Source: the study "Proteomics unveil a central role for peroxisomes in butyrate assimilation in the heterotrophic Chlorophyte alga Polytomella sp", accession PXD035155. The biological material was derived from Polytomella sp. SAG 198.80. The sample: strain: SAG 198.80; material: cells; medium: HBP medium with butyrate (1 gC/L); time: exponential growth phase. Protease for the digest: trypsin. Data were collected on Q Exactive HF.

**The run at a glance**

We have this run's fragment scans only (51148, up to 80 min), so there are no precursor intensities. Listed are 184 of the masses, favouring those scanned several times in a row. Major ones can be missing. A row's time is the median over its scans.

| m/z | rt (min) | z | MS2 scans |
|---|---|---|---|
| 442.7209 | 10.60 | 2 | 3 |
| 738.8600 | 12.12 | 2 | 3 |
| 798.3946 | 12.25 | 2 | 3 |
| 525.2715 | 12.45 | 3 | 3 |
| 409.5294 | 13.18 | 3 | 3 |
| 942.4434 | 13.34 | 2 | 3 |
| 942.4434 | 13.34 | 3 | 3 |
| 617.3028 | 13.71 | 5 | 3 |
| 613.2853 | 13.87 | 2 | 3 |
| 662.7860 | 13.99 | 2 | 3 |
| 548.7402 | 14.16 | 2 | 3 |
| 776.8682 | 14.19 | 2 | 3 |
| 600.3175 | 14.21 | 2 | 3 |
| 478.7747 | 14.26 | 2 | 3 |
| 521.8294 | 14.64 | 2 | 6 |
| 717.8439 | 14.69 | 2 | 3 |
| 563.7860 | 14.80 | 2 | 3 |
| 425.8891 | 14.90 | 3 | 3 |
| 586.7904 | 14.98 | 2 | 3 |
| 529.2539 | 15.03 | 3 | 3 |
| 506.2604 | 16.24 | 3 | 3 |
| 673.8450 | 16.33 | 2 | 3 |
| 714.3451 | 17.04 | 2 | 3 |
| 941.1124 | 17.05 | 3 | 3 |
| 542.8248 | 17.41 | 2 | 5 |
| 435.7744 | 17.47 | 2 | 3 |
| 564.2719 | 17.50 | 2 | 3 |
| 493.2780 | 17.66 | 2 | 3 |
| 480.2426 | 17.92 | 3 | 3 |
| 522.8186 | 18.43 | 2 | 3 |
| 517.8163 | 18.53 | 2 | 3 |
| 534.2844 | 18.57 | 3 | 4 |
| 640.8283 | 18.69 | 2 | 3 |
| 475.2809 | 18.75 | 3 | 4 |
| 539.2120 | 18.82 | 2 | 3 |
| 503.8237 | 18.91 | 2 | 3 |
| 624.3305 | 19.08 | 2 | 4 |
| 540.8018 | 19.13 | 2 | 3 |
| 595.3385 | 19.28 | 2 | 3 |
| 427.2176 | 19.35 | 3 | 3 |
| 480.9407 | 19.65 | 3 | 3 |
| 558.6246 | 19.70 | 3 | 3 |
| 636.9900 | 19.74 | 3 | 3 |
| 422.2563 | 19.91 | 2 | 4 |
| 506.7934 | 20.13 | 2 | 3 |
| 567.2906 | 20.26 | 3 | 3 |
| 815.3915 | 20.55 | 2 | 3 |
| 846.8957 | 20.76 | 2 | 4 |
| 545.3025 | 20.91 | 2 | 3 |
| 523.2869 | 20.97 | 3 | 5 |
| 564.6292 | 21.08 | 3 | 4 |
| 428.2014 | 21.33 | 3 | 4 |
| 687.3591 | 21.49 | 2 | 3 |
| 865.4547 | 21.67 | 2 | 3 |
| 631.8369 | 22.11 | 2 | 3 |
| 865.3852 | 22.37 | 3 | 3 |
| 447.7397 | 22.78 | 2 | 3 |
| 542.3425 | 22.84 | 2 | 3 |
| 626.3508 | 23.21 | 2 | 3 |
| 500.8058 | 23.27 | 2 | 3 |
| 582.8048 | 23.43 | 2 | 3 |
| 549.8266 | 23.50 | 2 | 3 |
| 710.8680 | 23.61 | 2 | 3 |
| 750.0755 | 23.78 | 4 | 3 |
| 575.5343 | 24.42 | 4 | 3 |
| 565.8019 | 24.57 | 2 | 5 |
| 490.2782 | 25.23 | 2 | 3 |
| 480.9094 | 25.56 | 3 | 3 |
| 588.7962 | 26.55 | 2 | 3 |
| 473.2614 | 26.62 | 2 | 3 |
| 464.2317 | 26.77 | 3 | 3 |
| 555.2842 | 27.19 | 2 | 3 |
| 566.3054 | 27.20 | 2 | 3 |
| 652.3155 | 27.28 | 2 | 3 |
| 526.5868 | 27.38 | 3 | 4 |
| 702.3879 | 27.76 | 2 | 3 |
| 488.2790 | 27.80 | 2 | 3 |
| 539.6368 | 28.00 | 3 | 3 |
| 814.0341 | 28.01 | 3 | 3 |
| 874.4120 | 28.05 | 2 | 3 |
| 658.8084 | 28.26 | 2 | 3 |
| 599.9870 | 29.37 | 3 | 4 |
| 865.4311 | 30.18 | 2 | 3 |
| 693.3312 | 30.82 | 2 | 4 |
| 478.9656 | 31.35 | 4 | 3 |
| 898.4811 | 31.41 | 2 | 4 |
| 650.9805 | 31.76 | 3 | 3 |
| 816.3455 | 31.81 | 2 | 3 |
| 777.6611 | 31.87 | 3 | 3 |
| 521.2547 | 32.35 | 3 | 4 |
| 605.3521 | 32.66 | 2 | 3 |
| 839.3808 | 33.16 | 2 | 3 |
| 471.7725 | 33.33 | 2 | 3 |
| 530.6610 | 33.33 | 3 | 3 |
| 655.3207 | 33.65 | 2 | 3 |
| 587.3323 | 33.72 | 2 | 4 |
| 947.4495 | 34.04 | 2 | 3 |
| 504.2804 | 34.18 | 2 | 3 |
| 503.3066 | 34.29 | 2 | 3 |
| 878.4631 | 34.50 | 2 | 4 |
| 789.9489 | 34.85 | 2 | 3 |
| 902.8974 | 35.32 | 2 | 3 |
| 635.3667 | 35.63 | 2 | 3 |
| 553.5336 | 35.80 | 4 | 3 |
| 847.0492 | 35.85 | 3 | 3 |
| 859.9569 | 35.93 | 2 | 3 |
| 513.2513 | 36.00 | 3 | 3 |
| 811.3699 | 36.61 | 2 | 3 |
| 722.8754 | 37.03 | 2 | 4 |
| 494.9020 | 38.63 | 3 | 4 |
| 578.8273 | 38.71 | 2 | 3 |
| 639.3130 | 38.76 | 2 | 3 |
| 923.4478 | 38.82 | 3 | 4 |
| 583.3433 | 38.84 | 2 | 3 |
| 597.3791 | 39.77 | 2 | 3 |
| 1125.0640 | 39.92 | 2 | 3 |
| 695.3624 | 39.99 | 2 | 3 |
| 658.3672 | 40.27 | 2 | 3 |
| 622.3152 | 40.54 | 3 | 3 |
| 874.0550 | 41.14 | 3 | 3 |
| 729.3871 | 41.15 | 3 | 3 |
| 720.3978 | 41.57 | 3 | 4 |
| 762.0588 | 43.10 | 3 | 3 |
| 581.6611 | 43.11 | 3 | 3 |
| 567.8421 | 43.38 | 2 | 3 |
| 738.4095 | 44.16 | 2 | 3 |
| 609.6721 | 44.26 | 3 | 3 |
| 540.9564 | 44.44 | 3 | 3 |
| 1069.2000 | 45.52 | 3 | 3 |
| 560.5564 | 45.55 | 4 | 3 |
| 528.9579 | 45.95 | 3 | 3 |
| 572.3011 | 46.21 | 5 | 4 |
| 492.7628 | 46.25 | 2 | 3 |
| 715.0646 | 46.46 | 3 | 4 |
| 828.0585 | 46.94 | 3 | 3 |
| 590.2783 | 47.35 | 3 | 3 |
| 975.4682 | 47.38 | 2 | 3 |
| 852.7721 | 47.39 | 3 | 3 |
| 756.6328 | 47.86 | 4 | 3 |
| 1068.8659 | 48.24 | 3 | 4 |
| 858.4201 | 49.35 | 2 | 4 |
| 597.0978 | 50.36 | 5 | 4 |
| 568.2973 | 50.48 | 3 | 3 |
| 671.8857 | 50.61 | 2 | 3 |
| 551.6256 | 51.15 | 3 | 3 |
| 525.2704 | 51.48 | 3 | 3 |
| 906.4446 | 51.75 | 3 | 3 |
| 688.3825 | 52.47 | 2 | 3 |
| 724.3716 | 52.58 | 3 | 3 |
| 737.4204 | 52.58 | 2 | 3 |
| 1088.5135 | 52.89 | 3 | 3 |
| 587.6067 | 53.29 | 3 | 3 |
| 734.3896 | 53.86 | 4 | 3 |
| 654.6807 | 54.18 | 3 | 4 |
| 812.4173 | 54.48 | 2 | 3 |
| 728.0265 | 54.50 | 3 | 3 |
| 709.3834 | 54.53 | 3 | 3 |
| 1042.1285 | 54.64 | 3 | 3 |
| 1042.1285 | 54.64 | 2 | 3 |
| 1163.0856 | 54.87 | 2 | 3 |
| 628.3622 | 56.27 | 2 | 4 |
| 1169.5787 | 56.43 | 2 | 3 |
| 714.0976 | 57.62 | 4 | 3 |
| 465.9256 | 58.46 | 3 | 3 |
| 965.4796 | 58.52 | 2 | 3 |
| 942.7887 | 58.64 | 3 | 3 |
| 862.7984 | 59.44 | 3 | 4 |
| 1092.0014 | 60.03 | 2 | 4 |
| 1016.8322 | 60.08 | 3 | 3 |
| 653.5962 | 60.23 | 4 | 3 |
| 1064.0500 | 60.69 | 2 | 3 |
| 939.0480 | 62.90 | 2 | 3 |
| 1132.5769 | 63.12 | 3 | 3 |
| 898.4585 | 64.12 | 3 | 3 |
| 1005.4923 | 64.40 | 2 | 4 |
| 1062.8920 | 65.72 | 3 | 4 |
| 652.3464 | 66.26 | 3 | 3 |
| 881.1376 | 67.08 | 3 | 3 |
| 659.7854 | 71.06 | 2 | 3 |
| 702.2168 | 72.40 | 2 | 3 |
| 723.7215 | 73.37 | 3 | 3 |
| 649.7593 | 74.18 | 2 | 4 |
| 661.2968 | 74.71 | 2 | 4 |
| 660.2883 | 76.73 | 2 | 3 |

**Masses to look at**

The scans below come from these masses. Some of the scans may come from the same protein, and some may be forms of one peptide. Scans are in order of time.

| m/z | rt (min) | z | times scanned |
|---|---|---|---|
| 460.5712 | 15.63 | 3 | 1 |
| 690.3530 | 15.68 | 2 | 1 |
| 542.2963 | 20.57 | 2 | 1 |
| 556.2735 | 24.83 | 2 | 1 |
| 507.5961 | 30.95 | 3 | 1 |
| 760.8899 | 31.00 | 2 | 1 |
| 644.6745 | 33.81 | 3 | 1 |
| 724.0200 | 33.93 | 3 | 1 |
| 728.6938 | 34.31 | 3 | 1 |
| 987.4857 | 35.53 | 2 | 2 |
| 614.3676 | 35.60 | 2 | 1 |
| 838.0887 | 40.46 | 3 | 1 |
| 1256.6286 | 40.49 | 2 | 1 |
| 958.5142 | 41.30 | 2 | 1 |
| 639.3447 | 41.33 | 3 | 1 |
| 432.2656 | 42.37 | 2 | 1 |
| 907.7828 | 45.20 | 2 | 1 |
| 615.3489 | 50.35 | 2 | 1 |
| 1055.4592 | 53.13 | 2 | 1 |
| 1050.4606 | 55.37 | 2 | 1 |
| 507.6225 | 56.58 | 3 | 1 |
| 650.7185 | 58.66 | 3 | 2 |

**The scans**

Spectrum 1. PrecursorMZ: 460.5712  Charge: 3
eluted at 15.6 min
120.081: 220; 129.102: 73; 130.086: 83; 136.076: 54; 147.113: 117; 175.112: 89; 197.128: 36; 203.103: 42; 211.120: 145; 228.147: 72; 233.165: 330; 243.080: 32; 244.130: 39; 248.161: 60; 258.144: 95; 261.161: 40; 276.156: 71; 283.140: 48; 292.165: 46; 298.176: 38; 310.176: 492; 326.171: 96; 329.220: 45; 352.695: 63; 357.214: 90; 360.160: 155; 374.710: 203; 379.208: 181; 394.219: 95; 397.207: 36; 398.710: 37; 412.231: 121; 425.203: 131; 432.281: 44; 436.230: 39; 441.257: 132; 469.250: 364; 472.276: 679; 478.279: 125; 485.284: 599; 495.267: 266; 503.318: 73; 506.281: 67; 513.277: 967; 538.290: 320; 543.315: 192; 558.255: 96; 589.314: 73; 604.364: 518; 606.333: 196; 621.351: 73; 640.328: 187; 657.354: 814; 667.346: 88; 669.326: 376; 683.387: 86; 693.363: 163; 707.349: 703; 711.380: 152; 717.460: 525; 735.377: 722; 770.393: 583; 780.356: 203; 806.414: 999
Rank 1: ARPSTPTMLDYK - secure, 99%
Source protein: Phosphoserine aminotransferase (PPAR00522_LOCUS22059, A0A7S0VRF6, Polytomella parva)
Fragment annotation:
y1-H2O	129.102
y1-NH3	130.086
Y immonium	136.076
y1	147.113
b2-NH3	211.120
b2	228.147
y2-H2O	292.165
y2	310.176
int(MLD)	360.160
b4-H2O	394.219
b4	412.231
y3	425.203
b9-H2O^2	469.250
a5	485.284
b5-H2O	495.267
b5	513.277
y4	538.290
y5	669.326
a7	683.387
b7-H2O	693.363
b7	711.380

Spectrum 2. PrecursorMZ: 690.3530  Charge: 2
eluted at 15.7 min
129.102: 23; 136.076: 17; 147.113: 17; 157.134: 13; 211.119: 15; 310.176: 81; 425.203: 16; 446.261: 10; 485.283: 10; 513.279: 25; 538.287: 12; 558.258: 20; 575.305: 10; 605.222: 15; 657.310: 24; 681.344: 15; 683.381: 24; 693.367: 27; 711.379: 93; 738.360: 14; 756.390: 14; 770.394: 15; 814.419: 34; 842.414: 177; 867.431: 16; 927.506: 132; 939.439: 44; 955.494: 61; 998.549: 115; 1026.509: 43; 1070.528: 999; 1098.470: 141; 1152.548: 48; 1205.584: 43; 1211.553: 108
The same neutral mass as scan 1, in a different charge state and at about the same time. Recurring here: that scan's b5, b7, y1, y2, y3 and y4.
Rank 1: ARPSTPTMLDYK - secure, 99%
Source protein: Phosphoserine aminotransferase (PPAR00522_LOCUS22059, A0A7S0VRF6, Polytomella parva)
Fragment annotation:
y1-H2O	129.102
Y immonium	136.076
y1	147.113
b2-NH3	211.119
y2	310.176
y3	425.203
a5	485.283
b5	513.279
y4	538.287
int(PTMLD)	558.258
p-H2O^2	681.344
a7	683.381
b7-H2O	693.367
b7	711.379
a8	814.419
b8	842.414
y7	867.431
a9	927.506
b9	955.494
b10	1070.528

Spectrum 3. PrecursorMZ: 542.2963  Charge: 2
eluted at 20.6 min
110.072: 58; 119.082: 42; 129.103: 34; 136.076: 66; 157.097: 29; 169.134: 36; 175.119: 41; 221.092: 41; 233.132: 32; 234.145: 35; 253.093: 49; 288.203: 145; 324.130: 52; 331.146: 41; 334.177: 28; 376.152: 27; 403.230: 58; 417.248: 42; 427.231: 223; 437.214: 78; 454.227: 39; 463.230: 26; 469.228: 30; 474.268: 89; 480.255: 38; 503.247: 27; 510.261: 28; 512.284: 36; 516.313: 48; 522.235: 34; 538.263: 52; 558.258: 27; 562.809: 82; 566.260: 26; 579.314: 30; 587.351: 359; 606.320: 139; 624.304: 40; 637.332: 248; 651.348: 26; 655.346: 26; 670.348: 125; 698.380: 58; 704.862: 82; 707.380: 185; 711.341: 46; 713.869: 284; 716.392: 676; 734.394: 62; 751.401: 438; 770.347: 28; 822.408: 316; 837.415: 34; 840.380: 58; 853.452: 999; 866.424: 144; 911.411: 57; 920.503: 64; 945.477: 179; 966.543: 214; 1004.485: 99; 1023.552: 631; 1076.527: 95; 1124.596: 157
Rank 1: YGLIYAGAQK - probable, 90%
Source protein: Phosphoserine aminotransferase (PPAR00522_LOCUS22059, A0A7S0VRF6, Polytomella parva)
Fragment annotation:
y1-H2O	129.103
Y immonium	136.076
b2	221.092
b3	334.177
y4	403.230
y5	474.268
y6	637.332

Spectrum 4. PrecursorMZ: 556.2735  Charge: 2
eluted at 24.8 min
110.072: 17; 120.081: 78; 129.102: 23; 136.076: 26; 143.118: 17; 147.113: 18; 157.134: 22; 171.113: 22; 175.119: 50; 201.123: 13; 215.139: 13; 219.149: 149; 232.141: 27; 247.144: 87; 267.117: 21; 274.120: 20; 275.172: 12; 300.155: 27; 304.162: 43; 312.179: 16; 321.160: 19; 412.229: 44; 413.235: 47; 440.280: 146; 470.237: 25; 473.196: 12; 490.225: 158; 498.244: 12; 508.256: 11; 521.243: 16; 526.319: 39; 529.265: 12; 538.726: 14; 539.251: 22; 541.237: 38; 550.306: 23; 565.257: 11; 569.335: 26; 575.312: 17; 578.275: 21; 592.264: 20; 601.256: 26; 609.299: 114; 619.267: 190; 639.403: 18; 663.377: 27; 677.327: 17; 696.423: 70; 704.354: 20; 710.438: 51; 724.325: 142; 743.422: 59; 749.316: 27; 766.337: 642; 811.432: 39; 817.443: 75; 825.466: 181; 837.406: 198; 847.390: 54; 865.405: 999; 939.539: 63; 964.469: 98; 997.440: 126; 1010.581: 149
Rank 1: FVVFEGEER - secure, 99%
Source protein: Nitroreductase domain-containing protein (PPAR00522_LOCUS6584, A0A7S0UZA5, Polytomella parva)
Fragment annotation:
F immonium	120.081
y1	175.119
a2	219.149
b2	247.144
y2	304.162
y4-NH3	473.196
y4	490.225
y5-H2O	601.256
y5	619.267
y6-NH3	749.316
y6	766.337
y7-H2O	847.390
y7	865.405
y8	964.469

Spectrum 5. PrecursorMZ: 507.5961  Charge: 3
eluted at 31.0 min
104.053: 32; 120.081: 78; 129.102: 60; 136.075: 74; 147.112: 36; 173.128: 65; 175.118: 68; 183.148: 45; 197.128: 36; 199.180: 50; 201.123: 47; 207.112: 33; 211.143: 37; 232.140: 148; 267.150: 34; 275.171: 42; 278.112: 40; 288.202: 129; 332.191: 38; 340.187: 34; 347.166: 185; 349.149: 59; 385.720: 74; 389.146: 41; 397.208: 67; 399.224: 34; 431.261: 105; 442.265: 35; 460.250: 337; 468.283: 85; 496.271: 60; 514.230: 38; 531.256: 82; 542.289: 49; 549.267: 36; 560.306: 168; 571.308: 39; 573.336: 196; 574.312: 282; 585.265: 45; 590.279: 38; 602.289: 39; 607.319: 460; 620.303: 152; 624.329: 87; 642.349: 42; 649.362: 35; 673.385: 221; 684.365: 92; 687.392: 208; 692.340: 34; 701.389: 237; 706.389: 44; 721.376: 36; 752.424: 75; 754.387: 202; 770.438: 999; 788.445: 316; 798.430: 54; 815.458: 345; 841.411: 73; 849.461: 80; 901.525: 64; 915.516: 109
Rank 1: ASIYNAMPLEGVQK - secure, 99%
Source protein: Phosphoserine aminotransferase (PPAR00522_LOCUS22059, A0A7S0VRF6, Polytomella parva)
Fragment annotation:
M immonium	104.053
y1-H2O	129.102
Y immonium	136.075
y1	147.112
y2	275.171
int(PLE)	340.187
int(YNA)	349.149
y7^2	385.720
int(PLEG)	397.208
int(LEGV)	399.224
y4	431.261
b5-H2O	531.256
y5-H2O	542.289
b5	549.267
y5	560.306
b6-H2O	602.289
b6	620.303
y6	673.385
y7-H2O	752.424
y7	770.438

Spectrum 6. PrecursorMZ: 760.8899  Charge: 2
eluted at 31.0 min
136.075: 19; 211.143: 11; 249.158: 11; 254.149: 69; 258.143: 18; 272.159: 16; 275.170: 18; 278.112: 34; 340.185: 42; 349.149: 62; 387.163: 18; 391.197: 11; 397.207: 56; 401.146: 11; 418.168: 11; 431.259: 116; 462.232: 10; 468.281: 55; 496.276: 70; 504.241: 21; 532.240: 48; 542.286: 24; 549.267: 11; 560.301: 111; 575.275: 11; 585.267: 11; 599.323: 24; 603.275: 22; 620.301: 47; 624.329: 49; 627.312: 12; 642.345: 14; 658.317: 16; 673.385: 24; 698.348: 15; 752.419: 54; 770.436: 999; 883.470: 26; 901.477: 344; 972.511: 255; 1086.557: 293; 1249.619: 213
The same neutral mass as scan 5, in a different charge state and at about the same time. Shared peaks include that scan's b5, b6, y2, y4, y5, y6 and y7.
Rank 1: ASIYNAMPLEGVQK - secure, 99%
Source protein: Phosphoserine aminotransferase (PPAR00522_LOCUS22059, A0A7S0VRF6, Polytomella parva)
Fragment annotation:
Y immonium	136.075
int(PL)	211.143
b3-H2O	254.149
y2-NH3	258.143
b3	272.159
y2	275.170
int(YN)	278.112
int(PLE)	340.185
int(YNA)	349.149
int(IYN)	391.197
int(PLEG)	397.207
y4	431.259
int(IYNA)	462.232
int(PLEGV)	496.276
b5-NH3	532.240
y5-H2O	542.286
b5	549.267
y5	560.301
b6-NH3	603.275
b6	620.301
int(PLEGVQ)	624.329
y6	673.385
y7-H2O	752.419
y7	770.436
y8-H2O	883.470
y8	901.477
y9	972.511
y10	1086.557
y11	1249.619

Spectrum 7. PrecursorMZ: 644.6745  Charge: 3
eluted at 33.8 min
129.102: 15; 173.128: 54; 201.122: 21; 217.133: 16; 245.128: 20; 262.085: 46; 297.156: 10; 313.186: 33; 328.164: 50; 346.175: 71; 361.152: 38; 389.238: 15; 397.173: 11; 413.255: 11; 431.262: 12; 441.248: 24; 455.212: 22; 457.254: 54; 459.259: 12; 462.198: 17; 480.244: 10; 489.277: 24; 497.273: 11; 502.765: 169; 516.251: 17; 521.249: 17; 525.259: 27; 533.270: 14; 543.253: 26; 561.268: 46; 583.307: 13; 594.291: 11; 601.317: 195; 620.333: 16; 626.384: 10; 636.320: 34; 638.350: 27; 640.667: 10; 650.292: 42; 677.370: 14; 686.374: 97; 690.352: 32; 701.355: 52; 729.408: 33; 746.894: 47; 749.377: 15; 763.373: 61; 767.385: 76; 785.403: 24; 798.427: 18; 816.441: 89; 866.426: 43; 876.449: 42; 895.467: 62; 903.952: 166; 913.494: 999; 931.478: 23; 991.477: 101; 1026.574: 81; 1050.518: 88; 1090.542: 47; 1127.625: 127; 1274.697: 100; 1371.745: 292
Rank 1: SLM[+15.9949]NVPFTIPSKPDLEK - secure, 99%
Source protein: Phosphoserine aminotransferase (PPAR00522_LOCUS22059, A0A7S0VRF6, Polytomella parva)
Fragment annotation:
y1-H2O	129.102
a2	173.128
b2	201.122
int(PF-CO)	217.133
int(PF)	245.128
int(M[+15.9949]N)	262.085
int(PSK)	313.186
int(PFT-H2O)	328.164
int(PFT)	346.175
int(M[+15.9949]NV)	361.152
y3	389.238
int(PDLE)	455.212
y8^2	457.254
int(PFTI)	459.259
b4	462.198
b5-CH4SO	497.273
a5	533.270
b5-H2O	543.253
b5	561.268
y5-H2O	583.307
y5	601.317
int(PSKPDL)	638.350
y12-H2O^2	677.370
y12^2	686.374
y6	729.408
y7-H2O	798.427
y7	816.441
y8	913.494
y9	1026.574
y10	1127.625
y11	1274.697
y12	1371.745

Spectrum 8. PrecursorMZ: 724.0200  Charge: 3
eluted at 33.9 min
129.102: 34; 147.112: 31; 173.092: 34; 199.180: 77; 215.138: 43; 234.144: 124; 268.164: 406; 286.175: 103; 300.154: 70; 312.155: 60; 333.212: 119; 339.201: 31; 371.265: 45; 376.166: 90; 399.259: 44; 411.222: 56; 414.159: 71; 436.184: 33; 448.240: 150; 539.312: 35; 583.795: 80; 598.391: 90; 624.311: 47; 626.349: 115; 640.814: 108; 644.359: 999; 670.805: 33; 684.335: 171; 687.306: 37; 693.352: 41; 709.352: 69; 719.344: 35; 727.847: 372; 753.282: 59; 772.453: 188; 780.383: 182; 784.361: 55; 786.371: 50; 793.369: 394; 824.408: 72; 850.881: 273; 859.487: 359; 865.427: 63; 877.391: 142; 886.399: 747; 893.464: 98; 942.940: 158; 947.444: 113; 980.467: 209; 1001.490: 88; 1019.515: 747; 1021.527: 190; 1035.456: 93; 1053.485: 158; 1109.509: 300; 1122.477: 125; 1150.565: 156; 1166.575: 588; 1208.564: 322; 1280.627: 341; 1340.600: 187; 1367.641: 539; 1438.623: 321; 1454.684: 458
Rank 1: ATLIADMSSNFC[+57.0215]SKPVDVSK - secure, 99%
Source protein: Phosphoserine aminotransferase (PPAR00522_LOCUS22059, A0A7S0VRF6, Polytomella parva)
Fragment annotation:
y1-H2O	129.102
y1	147.112
b2	173.092
int(TL)	215.138
y2	234.144
b3-H2O	268.164
b3	286.175
int(IAD)	300.154
int(PVD)	312.155
y3	333.212
a4	371.265
int(C[+57.0215]SK)	376.166
b4	399.259
int(PVDV)	411.222
int(SSNF)	436.184
y4	448.240
y10^2	583.795
y6-H2O	626.349
y11^2	640.814
y6	644.359
y12^2	684.335
y13^2	727.847
y7	772.453
y14-H2O^2	784.361
y14^2	793.369
y15^2	850.881
y8	859.487
y16-H2O^2	877.391
y16^2	886.399
y17^2	942.940
y9	1019.515
y10	1166.575
y11	1280.627
y13	1454.684

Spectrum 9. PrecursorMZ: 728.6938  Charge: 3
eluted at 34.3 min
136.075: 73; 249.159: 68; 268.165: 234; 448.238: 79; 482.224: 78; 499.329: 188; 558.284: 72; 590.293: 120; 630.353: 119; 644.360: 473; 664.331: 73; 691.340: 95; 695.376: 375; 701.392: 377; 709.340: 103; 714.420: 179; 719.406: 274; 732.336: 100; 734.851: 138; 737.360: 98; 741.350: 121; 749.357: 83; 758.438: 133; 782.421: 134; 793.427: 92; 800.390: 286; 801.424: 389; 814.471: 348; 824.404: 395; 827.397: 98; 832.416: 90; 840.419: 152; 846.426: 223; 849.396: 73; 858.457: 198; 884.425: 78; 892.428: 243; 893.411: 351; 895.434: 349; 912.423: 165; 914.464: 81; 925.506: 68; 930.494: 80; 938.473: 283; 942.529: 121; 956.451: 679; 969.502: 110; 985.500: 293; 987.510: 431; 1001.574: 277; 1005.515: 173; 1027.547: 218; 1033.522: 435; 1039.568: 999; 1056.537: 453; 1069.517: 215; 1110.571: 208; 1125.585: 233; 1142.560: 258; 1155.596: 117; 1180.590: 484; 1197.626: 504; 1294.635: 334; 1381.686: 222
Rank 1: ATLIADMSSNFC[+57.0215]SK[+14.0157]PVDVSK - uncertain, 40%; another sequence or form - uncertain, 60%
Source protein: Phosphoserine aminotransferase (PPAR00522_LOCUS22059, A0A7S0VRF6, Polytomella parva), if the peptide is right
Fragment annotation:
b3-H2O	268.165
y4	448.238
y6	644.360
y12^2	691.340
y13^2	734.851
y14^2	800.390
y15-NH3^2	849.396
y16^2	893.411
y9	1033.522
y10	1180.590
y11	1294.635
y12	1381.686

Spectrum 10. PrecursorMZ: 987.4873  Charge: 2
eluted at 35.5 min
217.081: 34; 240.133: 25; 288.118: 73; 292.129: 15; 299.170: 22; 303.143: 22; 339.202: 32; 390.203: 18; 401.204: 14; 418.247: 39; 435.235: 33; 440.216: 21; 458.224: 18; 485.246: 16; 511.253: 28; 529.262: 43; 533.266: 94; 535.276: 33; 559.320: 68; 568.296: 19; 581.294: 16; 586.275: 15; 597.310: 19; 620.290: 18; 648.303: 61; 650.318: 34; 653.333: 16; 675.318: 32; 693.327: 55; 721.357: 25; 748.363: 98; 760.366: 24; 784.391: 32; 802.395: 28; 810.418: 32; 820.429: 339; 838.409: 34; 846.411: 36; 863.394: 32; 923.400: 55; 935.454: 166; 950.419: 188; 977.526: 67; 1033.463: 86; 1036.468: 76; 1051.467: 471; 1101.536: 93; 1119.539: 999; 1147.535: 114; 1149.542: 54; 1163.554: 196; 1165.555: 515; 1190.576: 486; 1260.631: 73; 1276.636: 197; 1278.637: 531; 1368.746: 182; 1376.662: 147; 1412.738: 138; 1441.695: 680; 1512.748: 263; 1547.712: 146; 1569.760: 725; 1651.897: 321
Rank 1: LLEAGNWAPSN[+0.9840]GLSQPYR - probable, 90%
Source protein: Nitroreductase domain-containing protein (PPAR00522_LOCUS6584, A0A7S0UZA5, Polytomella parva)
Fragment annotation:
y3	435.235
b6-NH3	581.294
y5	650.318
b7	784.391
y7	820.429
b8-NH3	838.409
y8	935.454
y10-H2O	1101.536
y10	1119.539
y11	1190.576
y12	1376.662
y14	1547.712

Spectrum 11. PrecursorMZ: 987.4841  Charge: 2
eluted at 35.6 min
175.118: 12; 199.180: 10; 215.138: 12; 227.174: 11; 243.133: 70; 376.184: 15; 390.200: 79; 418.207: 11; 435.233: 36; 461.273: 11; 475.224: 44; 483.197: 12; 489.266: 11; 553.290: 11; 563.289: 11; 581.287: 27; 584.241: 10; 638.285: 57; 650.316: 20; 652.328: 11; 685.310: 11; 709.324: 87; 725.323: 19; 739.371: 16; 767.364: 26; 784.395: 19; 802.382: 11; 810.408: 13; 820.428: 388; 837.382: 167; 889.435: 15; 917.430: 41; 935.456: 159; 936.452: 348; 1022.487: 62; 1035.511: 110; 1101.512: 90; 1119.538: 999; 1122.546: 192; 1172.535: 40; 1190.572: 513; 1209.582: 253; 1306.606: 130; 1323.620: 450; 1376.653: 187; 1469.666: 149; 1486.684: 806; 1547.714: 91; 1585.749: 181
The same precursor as scan 10 and at about the same time. Recurring here: that scan's y3, y5, y7, y8, y10, y11, y12 and y14.
Rank 1: LLEAGNWAPSN[+0.9840]GLSQPYR - secure, 99%
Source protein: Nitroreductase domain-containing protein (PPAR00522_LOCUS6584, A0A7S0UZA5, Polytomella parva)
Fragment annotation:
y1	175.118
a2	199.180
int(LE-CO)	215.138
b2	227.174
int(LE)	243.133
y3-NH3	418.207
y3	435.233
y4	563.289
b6-NH3	581.287
y5	650.316
b7-NH3	767.364
b7	784.395
y7	820.428
y8	935.456
y9	1022.487
y10	1119.538
y11	1190.572
y12	1376.653
y14	1547.714

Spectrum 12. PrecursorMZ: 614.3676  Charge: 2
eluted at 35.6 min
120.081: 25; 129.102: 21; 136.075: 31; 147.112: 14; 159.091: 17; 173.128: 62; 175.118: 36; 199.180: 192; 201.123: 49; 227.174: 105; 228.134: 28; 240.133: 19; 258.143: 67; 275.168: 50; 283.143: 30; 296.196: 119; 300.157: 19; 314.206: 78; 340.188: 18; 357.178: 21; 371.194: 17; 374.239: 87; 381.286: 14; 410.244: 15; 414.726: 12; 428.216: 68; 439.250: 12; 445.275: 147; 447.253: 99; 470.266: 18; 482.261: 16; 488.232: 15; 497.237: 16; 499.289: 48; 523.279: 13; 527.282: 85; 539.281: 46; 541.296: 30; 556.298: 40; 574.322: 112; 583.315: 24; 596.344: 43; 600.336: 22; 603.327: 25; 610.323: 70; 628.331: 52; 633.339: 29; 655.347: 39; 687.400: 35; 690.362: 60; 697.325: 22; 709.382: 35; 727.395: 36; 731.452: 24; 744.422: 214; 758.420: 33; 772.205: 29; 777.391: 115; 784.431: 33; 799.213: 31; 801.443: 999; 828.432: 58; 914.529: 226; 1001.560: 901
Rank 1: LLSLGGLEAVQK - secure, 99%
Source protein: Phosphoserine aminotransferase (PPAR00522_LOCUS22059, A0A7S0VRF6, Polytomella parva)
Fragment annotation:
y1-H2O	129.102
y1	147.112
int(LS-CO)	173.128
a2	199.180
int(LS)	201.123
b2	227.174
int(VQ)	228.134
y2-NH3	258.143
y2	275.168
b3-H2O	296.196
int(GLE)	300.157
b3	314.206
int(GGLE)	357.178
y3	374.239
y4	445.275
y5	574.322
y6	687.400
y7-NH3	727.395
y7	744.422
y8	801.443
y9	914.529
y10	1001.560

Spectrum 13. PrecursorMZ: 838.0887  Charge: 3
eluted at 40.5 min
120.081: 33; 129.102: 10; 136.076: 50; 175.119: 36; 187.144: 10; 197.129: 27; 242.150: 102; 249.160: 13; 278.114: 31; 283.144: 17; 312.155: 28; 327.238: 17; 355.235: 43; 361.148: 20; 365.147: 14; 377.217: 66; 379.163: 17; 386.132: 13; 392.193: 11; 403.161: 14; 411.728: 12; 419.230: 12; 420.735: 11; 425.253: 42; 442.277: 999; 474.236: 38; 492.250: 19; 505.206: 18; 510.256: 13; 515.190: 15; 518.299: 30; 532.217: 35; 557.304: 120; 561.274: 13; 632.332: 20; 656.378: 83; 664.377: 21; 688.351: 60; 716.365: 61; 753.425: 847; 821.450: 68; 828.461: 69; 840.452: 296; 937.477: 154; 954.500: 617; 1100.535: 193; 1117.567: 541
Rank 1: AAVLYNTISGSNGFYNSPVDPAVR - secure, 99%
Source protein: Phosphoserine aminotransferase (PPAR00522_LOCUS22059, A0A7S0VRF6, Polytomella parva)
Fragment annotation:
F immonium	120.081
Y immonium	136.076
y1	175.119
int(PV)	197.129
b3	242.150
int(YN)	278.114
int(PVD)	312.155
a4	327.238
b4	355.235
int(YNT-H2O)	361.148
int(YNS)	365.147
y7^2	377.217
int(YNT)	379.163
y8-H2O^2	411.728
y8^2	420.735
y4-NH3	425.253
y4	442.277
b5	518.299
y5	557.304
b6	632.332
y6	656.378
b7-NH3	716.365
y7	753.425
b8-H2O	828.461
y8	840.452
y9-NH3	937.477
y9	954.500
y10-NH3	1100.535
y10	1117.567

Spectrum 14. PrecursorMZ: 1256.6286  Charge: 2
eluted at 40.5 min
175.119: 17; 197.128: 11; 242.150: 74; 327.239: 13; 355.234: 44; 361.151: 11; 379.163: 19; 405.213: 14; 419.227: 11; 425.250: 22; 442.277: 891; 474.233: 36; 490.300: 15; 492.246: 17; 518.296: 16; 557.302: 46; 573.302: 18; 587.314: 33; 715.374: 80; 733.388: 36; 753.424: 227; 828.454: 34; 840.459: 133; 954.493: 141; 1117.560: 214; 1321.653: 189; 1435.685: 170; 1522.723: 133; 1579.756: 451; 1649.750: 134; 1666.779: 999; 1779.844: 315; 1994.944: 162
The same neutral mass as scan 13, at another charge and at about the same time. Recurring here: scan 13's b5, y1, y4, y5, y7, y8, y9 and y10.
Rank 1: AAVLYNTISGSNGFYNSPVDPAVR - secure, 99%
Source protein: Phosphoserine aminotransferase (PPAR00522_LOCUS22059, A0A7S0VRF6, Polytomella parva)
Fragment annotation:
y1	175.119
int(PV)	197.128
b3	242.150
a4	327.239
b4	355.234
int(YNT-H2O)	361.151
int(YNT)	379.163
y4-NH3	425.250
y4	442.277
a5	490.300
int(LYNT)	492.246
b5	518.296
y5	557.302
b7-H2O	715.374
b7	733.388
y7	753.424
b8-H2O	828.454
y8	840.459
y9	954.493
y10	1117.560
y12	1321.653
y13	1435.685
y14	1522.723
y15	1579.756
y16-NH3	1649.750
y16	1666.779
y19	1994.944

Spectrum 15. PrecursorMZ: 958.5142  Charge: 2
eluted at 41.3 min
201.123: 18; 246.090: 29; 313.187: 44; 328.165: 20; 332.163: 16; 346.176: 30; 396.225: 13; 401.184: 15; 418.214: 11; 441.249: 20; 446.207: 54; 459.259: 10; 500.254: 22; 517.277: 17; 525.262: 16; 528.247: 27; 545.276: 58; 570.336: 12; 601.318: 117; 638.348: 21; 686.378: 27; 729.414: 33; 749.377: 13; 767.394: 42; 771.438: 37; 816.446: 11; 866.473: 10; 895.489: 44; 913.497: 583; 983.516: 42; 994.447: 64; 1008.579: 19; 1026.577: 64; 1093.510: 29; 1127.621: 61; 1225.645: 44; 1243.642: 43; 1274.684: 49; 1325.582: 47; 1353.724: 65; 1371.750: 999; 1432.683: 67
Against scan 7, this peptide measures about 15.99 Da lighter. The peaks in common include that scan's y5, y6, y7, y8, y9, y10, y12 and y12^2. Shifted by that mass: that scan's b4 to 446.207, b5 to 545.276.
Rank 1: SLMNVPFTIPSKPDLEK - secure, 99%
Source protein: Phosphoserine aminotransferase (PPAR00522_LOCUS22059, A0A7S0VRF6, Polytomella parva)
Fragment annotation:
b2	201.123
int(MN)	246.090
int(PSK)	313.187
int(PFT-H2O)	328.165
b3	332.163
int(PFT)	346.176
a4	418.214
b4	446.207
int(PFTI)	459.259
a5	517.277
int(PSKPD)	525.262
b5-NH3	528.247
b5	545.276
y5	601.318
int(PSKPDL)	638.348
y12^2	686.378
y6	729.414
y7	816.446
y8-H2O	895.489
y8	913.497
y9-H2O	1008.579
y9	1026.577
y10	1127.621
y12	1371.750

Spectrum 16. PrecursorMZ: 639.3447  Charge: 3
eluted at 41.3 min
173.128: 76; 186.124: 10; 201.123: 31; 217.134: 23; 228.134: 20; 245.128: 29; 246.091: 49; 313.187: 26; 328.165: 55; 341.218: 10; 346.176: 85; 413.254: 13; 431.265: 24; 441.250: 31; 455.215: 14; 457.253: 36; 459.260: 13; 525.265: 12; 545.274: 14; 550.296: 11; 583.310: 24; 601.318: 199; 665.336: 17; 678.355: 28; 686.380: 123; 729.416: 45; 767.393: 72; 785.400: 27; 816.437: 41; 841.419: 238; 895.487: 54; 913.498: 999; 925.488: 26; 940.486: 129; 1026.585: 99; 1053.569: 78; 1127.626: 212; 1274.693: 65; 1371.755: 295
The same neutral mass as scan 15, at another charge and at about the same time. The peaks in common include that scan's y5, y6, y7, y8, y9, y10, y12 and y12^2.
Rank 1: SLMNVPFTIPSKPDLEK - secure, 99%
Source protein: Phosphoserine aminotransferase (PPAR00522_LOCUS22059, A0A7S0VRF6, Polytomella parva)
Fragment annotation:
a2	173.128
b2	201.123
int(PF-CO)	217.134
int(PF)	245.128
int(MN)	246.091
int(PSK)	313.187
int(PFT-H2O)	328.165
int(PFT)	346.176
int(PDLE)	455.215
y8^2	457.253
int(PFTI)	459.260
int(PSKPD)	525.265
b5	545.274
y5-H2O	583.310
y5	601.318
y12^2	686.380
y6	729.416
y7	816.437
y8-H2O	895.487
y8	913.498
y9	1026.585
y10	1127.626
y11	1274.693
y12	1371.755

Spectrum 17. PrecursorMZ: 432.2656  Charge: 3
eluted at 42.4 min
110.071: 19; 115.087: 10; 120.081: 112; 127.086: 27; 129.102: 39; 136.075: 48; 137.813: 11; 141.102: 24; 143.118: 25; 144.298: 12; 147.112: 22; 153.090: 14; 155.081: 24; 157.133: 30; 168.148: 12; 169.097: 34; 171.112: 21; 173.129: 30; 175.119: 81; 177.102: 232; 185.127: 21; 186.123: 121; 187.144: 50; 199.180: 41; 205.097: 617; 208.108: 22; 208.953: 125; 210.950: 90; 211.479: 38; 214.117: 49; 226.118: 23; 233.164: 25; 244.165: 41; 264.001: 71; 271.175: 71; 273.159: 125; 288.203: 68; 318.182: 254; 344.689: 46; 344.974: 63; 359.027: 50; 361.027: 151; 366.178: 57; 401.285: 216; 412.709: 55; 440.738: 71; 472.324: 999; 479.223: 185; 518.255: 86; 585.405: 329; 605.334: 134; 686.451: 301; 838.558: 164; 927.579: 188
Rank 1: NVGPAGLTIAIIR - secure, 99%
Source protein: Phosphoserine aminotransferase (PPAR00522_LOCUS22059, A0A7S0VRF6, Polytomella parva)
Fragment annotation:
int(GP-CO)	127.086
int(PA-CO)	141.102
int(GL-CO)	143.118
int(GP)	155.081
int(IA-CO)	157.133
int(PA)	169.097
int(GL)	171.112
y1	175.119
int(IA)	185.127
a2	186.123
b2	214.117
int(GPA)	226.118
y2-NH3	271.175
y2	288.203
y3	401.285
y4	472.324
b6-NH3	479.223
y5	585.405
y6	686.451

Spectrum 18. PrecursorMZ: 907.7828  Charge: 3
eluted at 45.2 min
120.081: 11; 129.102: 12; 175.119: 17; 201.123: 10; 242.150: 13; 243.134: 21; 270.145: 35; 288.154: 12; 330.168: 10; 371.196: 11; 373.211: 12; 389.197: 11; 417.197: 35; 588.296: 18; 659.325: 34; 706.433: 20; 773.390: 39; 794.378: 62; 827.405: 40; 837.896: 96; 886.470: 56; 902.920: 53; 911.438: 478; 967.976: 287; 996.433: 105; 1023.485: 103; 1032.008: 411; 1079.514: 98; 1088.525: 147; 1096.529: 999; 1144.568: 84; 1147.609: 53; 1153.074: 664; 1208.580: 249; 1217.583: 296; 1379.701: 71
Rank 1: SSLEIEQIFSATRDEEIQNVQER - secure, 99%
Source protein: Uncharacterized protein (PPAR00522_LOCUS1013, A0A7S0UMY4, Polytomella parva)
Fragment annotation:
F immonium	120.081
y1	175.119
int(SL)	201.123
int(QI)	242.150
int(LE)	243.134
b3-H2O	270.145
b3	288.154
b4	417.197
b6	659.325
y6	773.390
y13^2	794.378
y14^2	837.896
y7	886.470
y15-NH3^2	902.920
y15^2	911.438
y16^2	967.976
y17-NH3^2	1023.485
y17^2	1032.008
y18^2	1096.529
y9	1144.568
y19^2	1153.074
y20-H2O^2	1208.580
y20^2	1217.583

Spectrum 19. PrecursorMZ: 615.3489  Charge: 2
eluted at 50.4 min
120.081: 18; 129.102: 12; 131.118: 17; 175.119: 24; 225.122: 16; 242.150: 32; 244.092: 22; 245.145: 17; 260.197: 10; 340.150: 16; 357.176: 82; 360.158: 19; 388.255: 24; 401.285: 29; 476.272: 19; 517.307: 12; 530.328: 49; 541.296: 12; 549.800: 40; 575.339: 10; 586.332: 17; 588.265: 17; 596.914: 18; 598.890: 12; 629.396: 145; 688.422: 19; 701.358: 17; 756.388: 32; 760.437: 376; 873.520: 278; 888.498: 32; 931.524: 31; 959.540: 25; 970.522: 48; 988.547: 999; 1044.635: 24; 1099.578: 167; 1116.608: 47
Rank 1: LQDIMVELLR - secure, 99%
Source protein: Nitroreductase domain-containing protein (PPAR00522_LOCUS6584, A0A7S0UZA5, Polytomella parva)
Fragment annotation:
y1	175.119
b2-NH3	225.122
b2	242.150
int(QD)	244.092
b3-NH3	340.150
b3	357.176
int(DIM)	360.158
y3	401.285
y4	530.328
y9-H2O^2	549.800
y5	629.396
y6	760.437
y7	873.520
y8	988.547
y9-NH3	1099.578
y9	1116.608

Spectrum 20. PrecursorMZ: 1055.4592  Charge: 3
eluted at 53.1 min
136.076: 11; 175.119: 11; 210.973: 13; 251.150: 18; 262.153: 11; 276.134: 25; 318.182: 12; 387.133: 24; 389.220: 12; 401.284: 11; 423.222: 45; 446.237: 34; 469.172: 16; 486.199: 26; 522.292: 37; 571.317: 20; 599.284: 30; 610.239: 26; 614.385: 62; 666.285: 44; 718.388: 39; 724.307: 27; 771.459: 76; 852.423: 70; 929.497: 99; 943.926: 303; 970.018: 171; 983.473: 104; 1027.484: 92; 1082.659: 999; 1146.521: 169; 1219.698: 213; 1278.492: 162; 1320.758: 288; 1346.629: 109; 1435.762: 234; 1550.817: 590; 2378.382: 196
Rank 1: IHADNDSM[+15.9949]YNTPPC[+57.0215]WSIYMC[+57.0215]GLVFEK - probable, 90%
Source protein: Phosphoserine aminotransferase (PPAR00522_LOCUS22059, A0A7S0VRF6, Polytomella parva)
Fragment annotation:
Y immonium	136.076
b2	251.150
b5^2	276.134
y3	423.222
y4	522.292
b6	666.285
y7	852.423
y15^2	943.926
y8	983.473
y9	1146.521
b11	1278.492
y11	1346.629

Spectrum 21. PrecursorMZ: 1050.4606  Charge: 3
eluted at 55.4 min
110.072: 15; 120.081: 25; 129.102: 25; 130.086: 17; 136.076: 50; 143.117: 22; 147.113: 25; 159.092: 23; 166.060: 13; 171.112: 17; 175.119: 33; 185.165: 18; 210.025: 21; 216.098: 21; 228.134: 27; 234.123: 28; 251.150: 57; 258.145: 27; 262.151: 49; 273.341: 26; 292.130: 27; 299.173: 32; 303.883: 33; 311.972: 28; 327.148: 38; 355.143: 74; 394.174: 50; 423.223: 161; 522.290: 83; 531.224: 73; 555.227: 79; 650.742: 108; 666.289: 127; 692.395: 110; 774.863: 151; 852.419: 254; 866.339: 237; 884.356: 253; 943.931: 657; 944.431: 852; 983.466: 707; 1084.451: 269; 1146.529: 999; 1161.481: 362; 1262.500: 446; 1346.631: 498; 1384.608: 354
Rank 1: IHADNDSMYNTPPC[+57.0215]WSIYMC[+57.0215]GLVFEK at M+1 - secure, 99%
Source protein: Phosphoserine aminotransferase (PPAR00522_LOCUS22059, A0A7S0VRF6, Polytomella parva)
Fragment annotation:
H immonium	110.072
F immonium	120.081
y1-H2O	129.102
y1-NH3	130.086
Y immonium	136.076
int(GL-CO)	143.117
y1	147.113
W immonium	159.092
int(GL)	171.112
int(NT)	216.098
b2	251.150
y2-H2O	258.145
int(PPC[+57.0215])	355.143
y3	423.223
y4	522.290
b6	666.289
y6	692.395
y7	852.419
b8-H2O	866.339
b8	884.356
y15^2	943.931
y15^2 isotope	944.431
y8	983.466
y9	1146.529
b11	1262.500
y11	1346.631

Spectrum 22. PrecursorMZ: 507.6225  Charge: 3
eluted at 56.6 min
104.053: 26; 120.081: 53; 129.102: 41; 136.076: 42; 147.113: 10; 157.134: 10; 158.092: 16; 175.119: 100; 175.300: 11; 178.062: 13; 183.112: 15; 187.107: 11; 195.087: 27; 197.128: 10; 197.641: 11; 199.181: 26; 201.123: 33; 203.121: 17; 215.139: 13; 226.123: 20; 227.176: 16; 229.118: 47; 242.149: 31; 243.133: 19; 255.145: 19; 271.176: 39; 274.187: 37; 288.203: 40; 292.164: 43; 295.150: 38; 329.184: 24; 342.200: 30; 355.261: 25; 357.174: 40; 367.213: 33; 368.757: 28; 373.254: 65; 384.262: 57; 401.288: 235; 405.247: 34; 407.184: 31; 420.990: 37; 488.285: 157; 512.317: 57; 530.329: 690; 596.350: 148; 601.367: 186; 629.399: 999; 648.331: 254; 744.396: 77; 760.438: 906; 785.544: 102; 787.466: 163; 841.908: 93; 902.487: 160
Compared with scan 19, the neutral mass is about 291.16 Da heavier. The peaks in common include scan 19's y1, y3, y4, y5 and y6. Shifted by that mass: that scan's b3 to 648.331 (b5 here).
Rank 1: YKLQDIMVELLR - secure, 99%
Source protein: Nitroreductase domain-containing protein (PPAR00522_LOCUS6584, A0A7S0UZA5, Polytomella parva)
Fragment annotation:
M immonium	104.053
Y immonium	136.076
y1-NH3	158.092
y1	175.119
int(LL-CO)	199.181
int(DI-CO)	201.123
int(EL-CO)	215.139
int(LL)	227.176
int(DI)	229.118
int(LQ)	242.149
int(EL)	243.133
y2-NH3	271.176
y2	288.203
b2	292.164
int(VEL)	342.200
int(LQD)	357.174
y3-NH3	384.262
y3	401.288
b3	405.247
y4-H2O	512.317
y4	530.329
y5	629.399
b5	648.331
b6-NH3	744.396
y6	760.438

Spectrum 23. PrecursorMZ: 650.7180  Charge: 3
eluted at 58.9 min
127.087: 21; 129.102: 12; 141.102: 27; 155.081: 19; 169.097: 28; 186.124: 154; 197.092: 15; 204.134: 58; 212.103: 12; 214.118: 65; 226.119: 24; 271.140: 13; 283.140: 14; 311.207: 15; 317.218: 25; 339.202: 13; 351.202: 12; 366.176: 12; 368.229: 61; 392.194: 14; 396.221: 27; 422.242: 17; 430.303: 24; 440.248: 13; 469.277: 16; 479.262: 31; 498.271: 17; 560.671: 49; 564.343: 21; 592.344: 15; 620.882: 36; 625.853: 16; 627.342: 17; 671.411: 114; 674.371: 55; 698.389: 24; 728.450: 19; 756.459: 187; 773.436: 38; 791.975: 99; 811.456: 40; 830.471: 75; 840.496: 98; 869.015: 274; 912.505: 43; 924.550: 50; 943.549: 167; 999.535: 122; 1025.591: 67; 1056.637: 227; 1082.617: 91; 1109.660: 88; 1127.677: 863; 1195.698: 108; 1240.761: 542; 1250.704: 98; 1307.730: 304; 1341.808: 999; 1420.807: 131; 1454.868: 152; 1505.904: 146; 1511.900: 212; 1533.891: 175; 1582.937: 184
Against scan 17, the neutral mass is about 655.36 Da heavier. Shared peaks include scan 17's b2. Shifted by that mass: that scan's y1 to 830.471 (y7 here), y2 to 943.549 (y8 here), y3 to 1056.637 (y9 here), y4 to 1127.677 (y10 here), y5 to 1240.761 (y11 here).
Rank 1: NVGPAGLTIAIIREDLIGK - secure, 99%
Source protein: Phosphoserine aminotransferase (PPAR00522_LOCUS22059, A0A7S0VRF6, Polytomella parva)
Fragment annotation:
int(GP-CO)	127.087
y1-H2O	129.102
int(PA-CO)	141.102
int(GP)	155.081
int(PA)	169.097
a2	186.124
b2-NH3	197.092
y2	204.134
b2	214.118
int(GPA)	226.119
b3	271.140
int(GPAG)	283.140
y3	317.218
int(PAGL)	339.202
y4	430.303
int(PAGLT)	440.248
y16^3	560.671
y10^2	564.343
y11^2	620.882
y12^2	671.411
y6	674.371
y14^2	756.459
y15^2	791.975
y7	830.471
y16^2	840.496
y17^2	869.015
y8	943.549
y9	1056.637
y10-H2O	1109.660
y10	1127.677
y11	1240.761
y12	1341.808
y14	1511.900
y15	1582.937

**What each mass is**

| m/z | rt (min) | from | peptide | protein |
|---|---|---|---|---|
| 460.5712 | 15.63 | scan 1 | ARPSTPTMLDYK | Phosphoserine aminotransferase (A0A7S0VRF6) |
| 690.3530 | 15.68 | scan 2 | ARPSTPTMLDYK | Phosphoserine aminotransferase (A0A7S0VRF6) |
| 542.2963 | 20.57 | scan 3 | YGLIYAGAQK | Phosphoserine aminotransferase (A0A7S0VRF6) |
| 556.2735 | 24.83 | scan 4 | FVVFEGEER | Nitroreductase domain-containing protein (A0A7S0UZA5) |
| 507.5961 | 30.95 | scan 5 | ASIYNAMPLEGVQK | Phosphoserine aminotransferase (A0A7S0VRF6) |
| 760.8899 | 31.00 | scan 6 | ASIYNAMPLEGVQK | Phosphoserine aminotransferase (A0A7S0VRF6) |
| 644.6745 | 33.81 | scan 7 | SLM[+15.9949]NVPFTIPSKPDLEK | Phosphoserine aminotransferase (A0A7S0VRF6) |
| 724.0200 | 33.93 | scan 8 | ATLIADMSSNFC[+57.0215]SKPVDVSK | Phosphoserine aminotransferase (A0A7S0VRF6) |
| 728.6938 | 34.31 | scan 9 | ATLIADMSSNFC[+57.0215]SK[+14.0157]PVDVSK (only a guess) | Phosphoserine aminotransferase (A0A7S0VRF6), if the peptide is right |
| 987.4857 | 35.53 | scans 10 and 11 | LLEAGNWAPSN[+0.9840]GLSQPYR | Nitroreductase domain-containing protein (A0A7S0UZA5) |
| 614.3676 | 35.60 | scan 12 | LLSLGGLEAVQK | Phosphoserine aminotransferase (A0A7S0VRF6) |
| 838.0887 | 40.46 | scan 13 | AAVLYNTISGSNGFYNSPVDPAVR | Phosphoserine aminotransferase (A0A7S0VRF6) |
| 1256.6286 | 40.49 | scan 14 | AAVLYNTISGSNGFYNSPVDPAVR | Phosphoserine aminotransferase (A0A7S0VRF6) |
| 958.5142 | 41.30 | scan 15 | SLMNVPFTIPSKPDLEK | Phosphoserine aminotransferase (A0A7S0VRF6) |
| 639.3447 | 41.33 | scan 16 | SLMNVPFTIPSKPDLEK | Phosphoserine aminotransferase (A0A7S0VRF6) |
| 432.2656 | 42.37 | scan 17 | NVGPAGLTIAIIR | Phosphoserine aminotransferase (A0A7S0VRF6) |
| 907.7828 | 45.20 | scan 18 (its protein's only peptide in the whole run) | SSLEIEQIFSATRDEEIQNVQER | Uncharacterized protein (A0A7S0UMY4) (rests on one peptide) |
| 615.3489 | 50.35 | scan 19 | LQDIMVELLR | Nitroreductase domain-containing protein (A0A7S0UZA5) |
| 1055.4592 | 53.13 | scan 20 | IHADNDSM[+15.9949]YNTPPC[+57.0215]WSIYMC[+57.0215]GLVFEK | Phosphoserine aminotransferase (A0A7S0VRF6) |
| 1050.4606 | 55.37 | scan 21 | IHADNDSMYNTPPC[+57.0215]WSIYMC[+57.0215]GLVFEK at M+1 | Phosphoserine aminotransferase (A0A7S0VRF6) |
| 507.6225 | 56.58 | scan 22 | YKLQDIMVELLR | Nitroreductase domain-containing protein (A0A7S0UZA5) |
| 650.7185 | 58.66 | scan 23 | NVGPAGLTIAIIREDLIGK | Phosphoserine aminotransferase (A0A7S0VRF6) |

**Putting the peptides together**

- Scans 1, 2, 3, 5, 6, 7, 8, 12, 13, 14, 15, 16, 17, 20, 21 and 23: 10 peptides of Phosphoserine aminotransferase (PPAR00522_LOCUS22059, A0A7S0VRF6, Polytomella parva). These scans cover residues 197-295, 301-341 and 366-379 of its 392 residues. Scan 9 may belong here too.
- Scans 4, 10, 11, 19 and 22: 4 peptides of Nitroreductase domain-containing protein (PPAR00522_LOCUS6584, A0A7S0UZA5, Polytomella parva). These scans cover residues 117-155 of its 288 residues.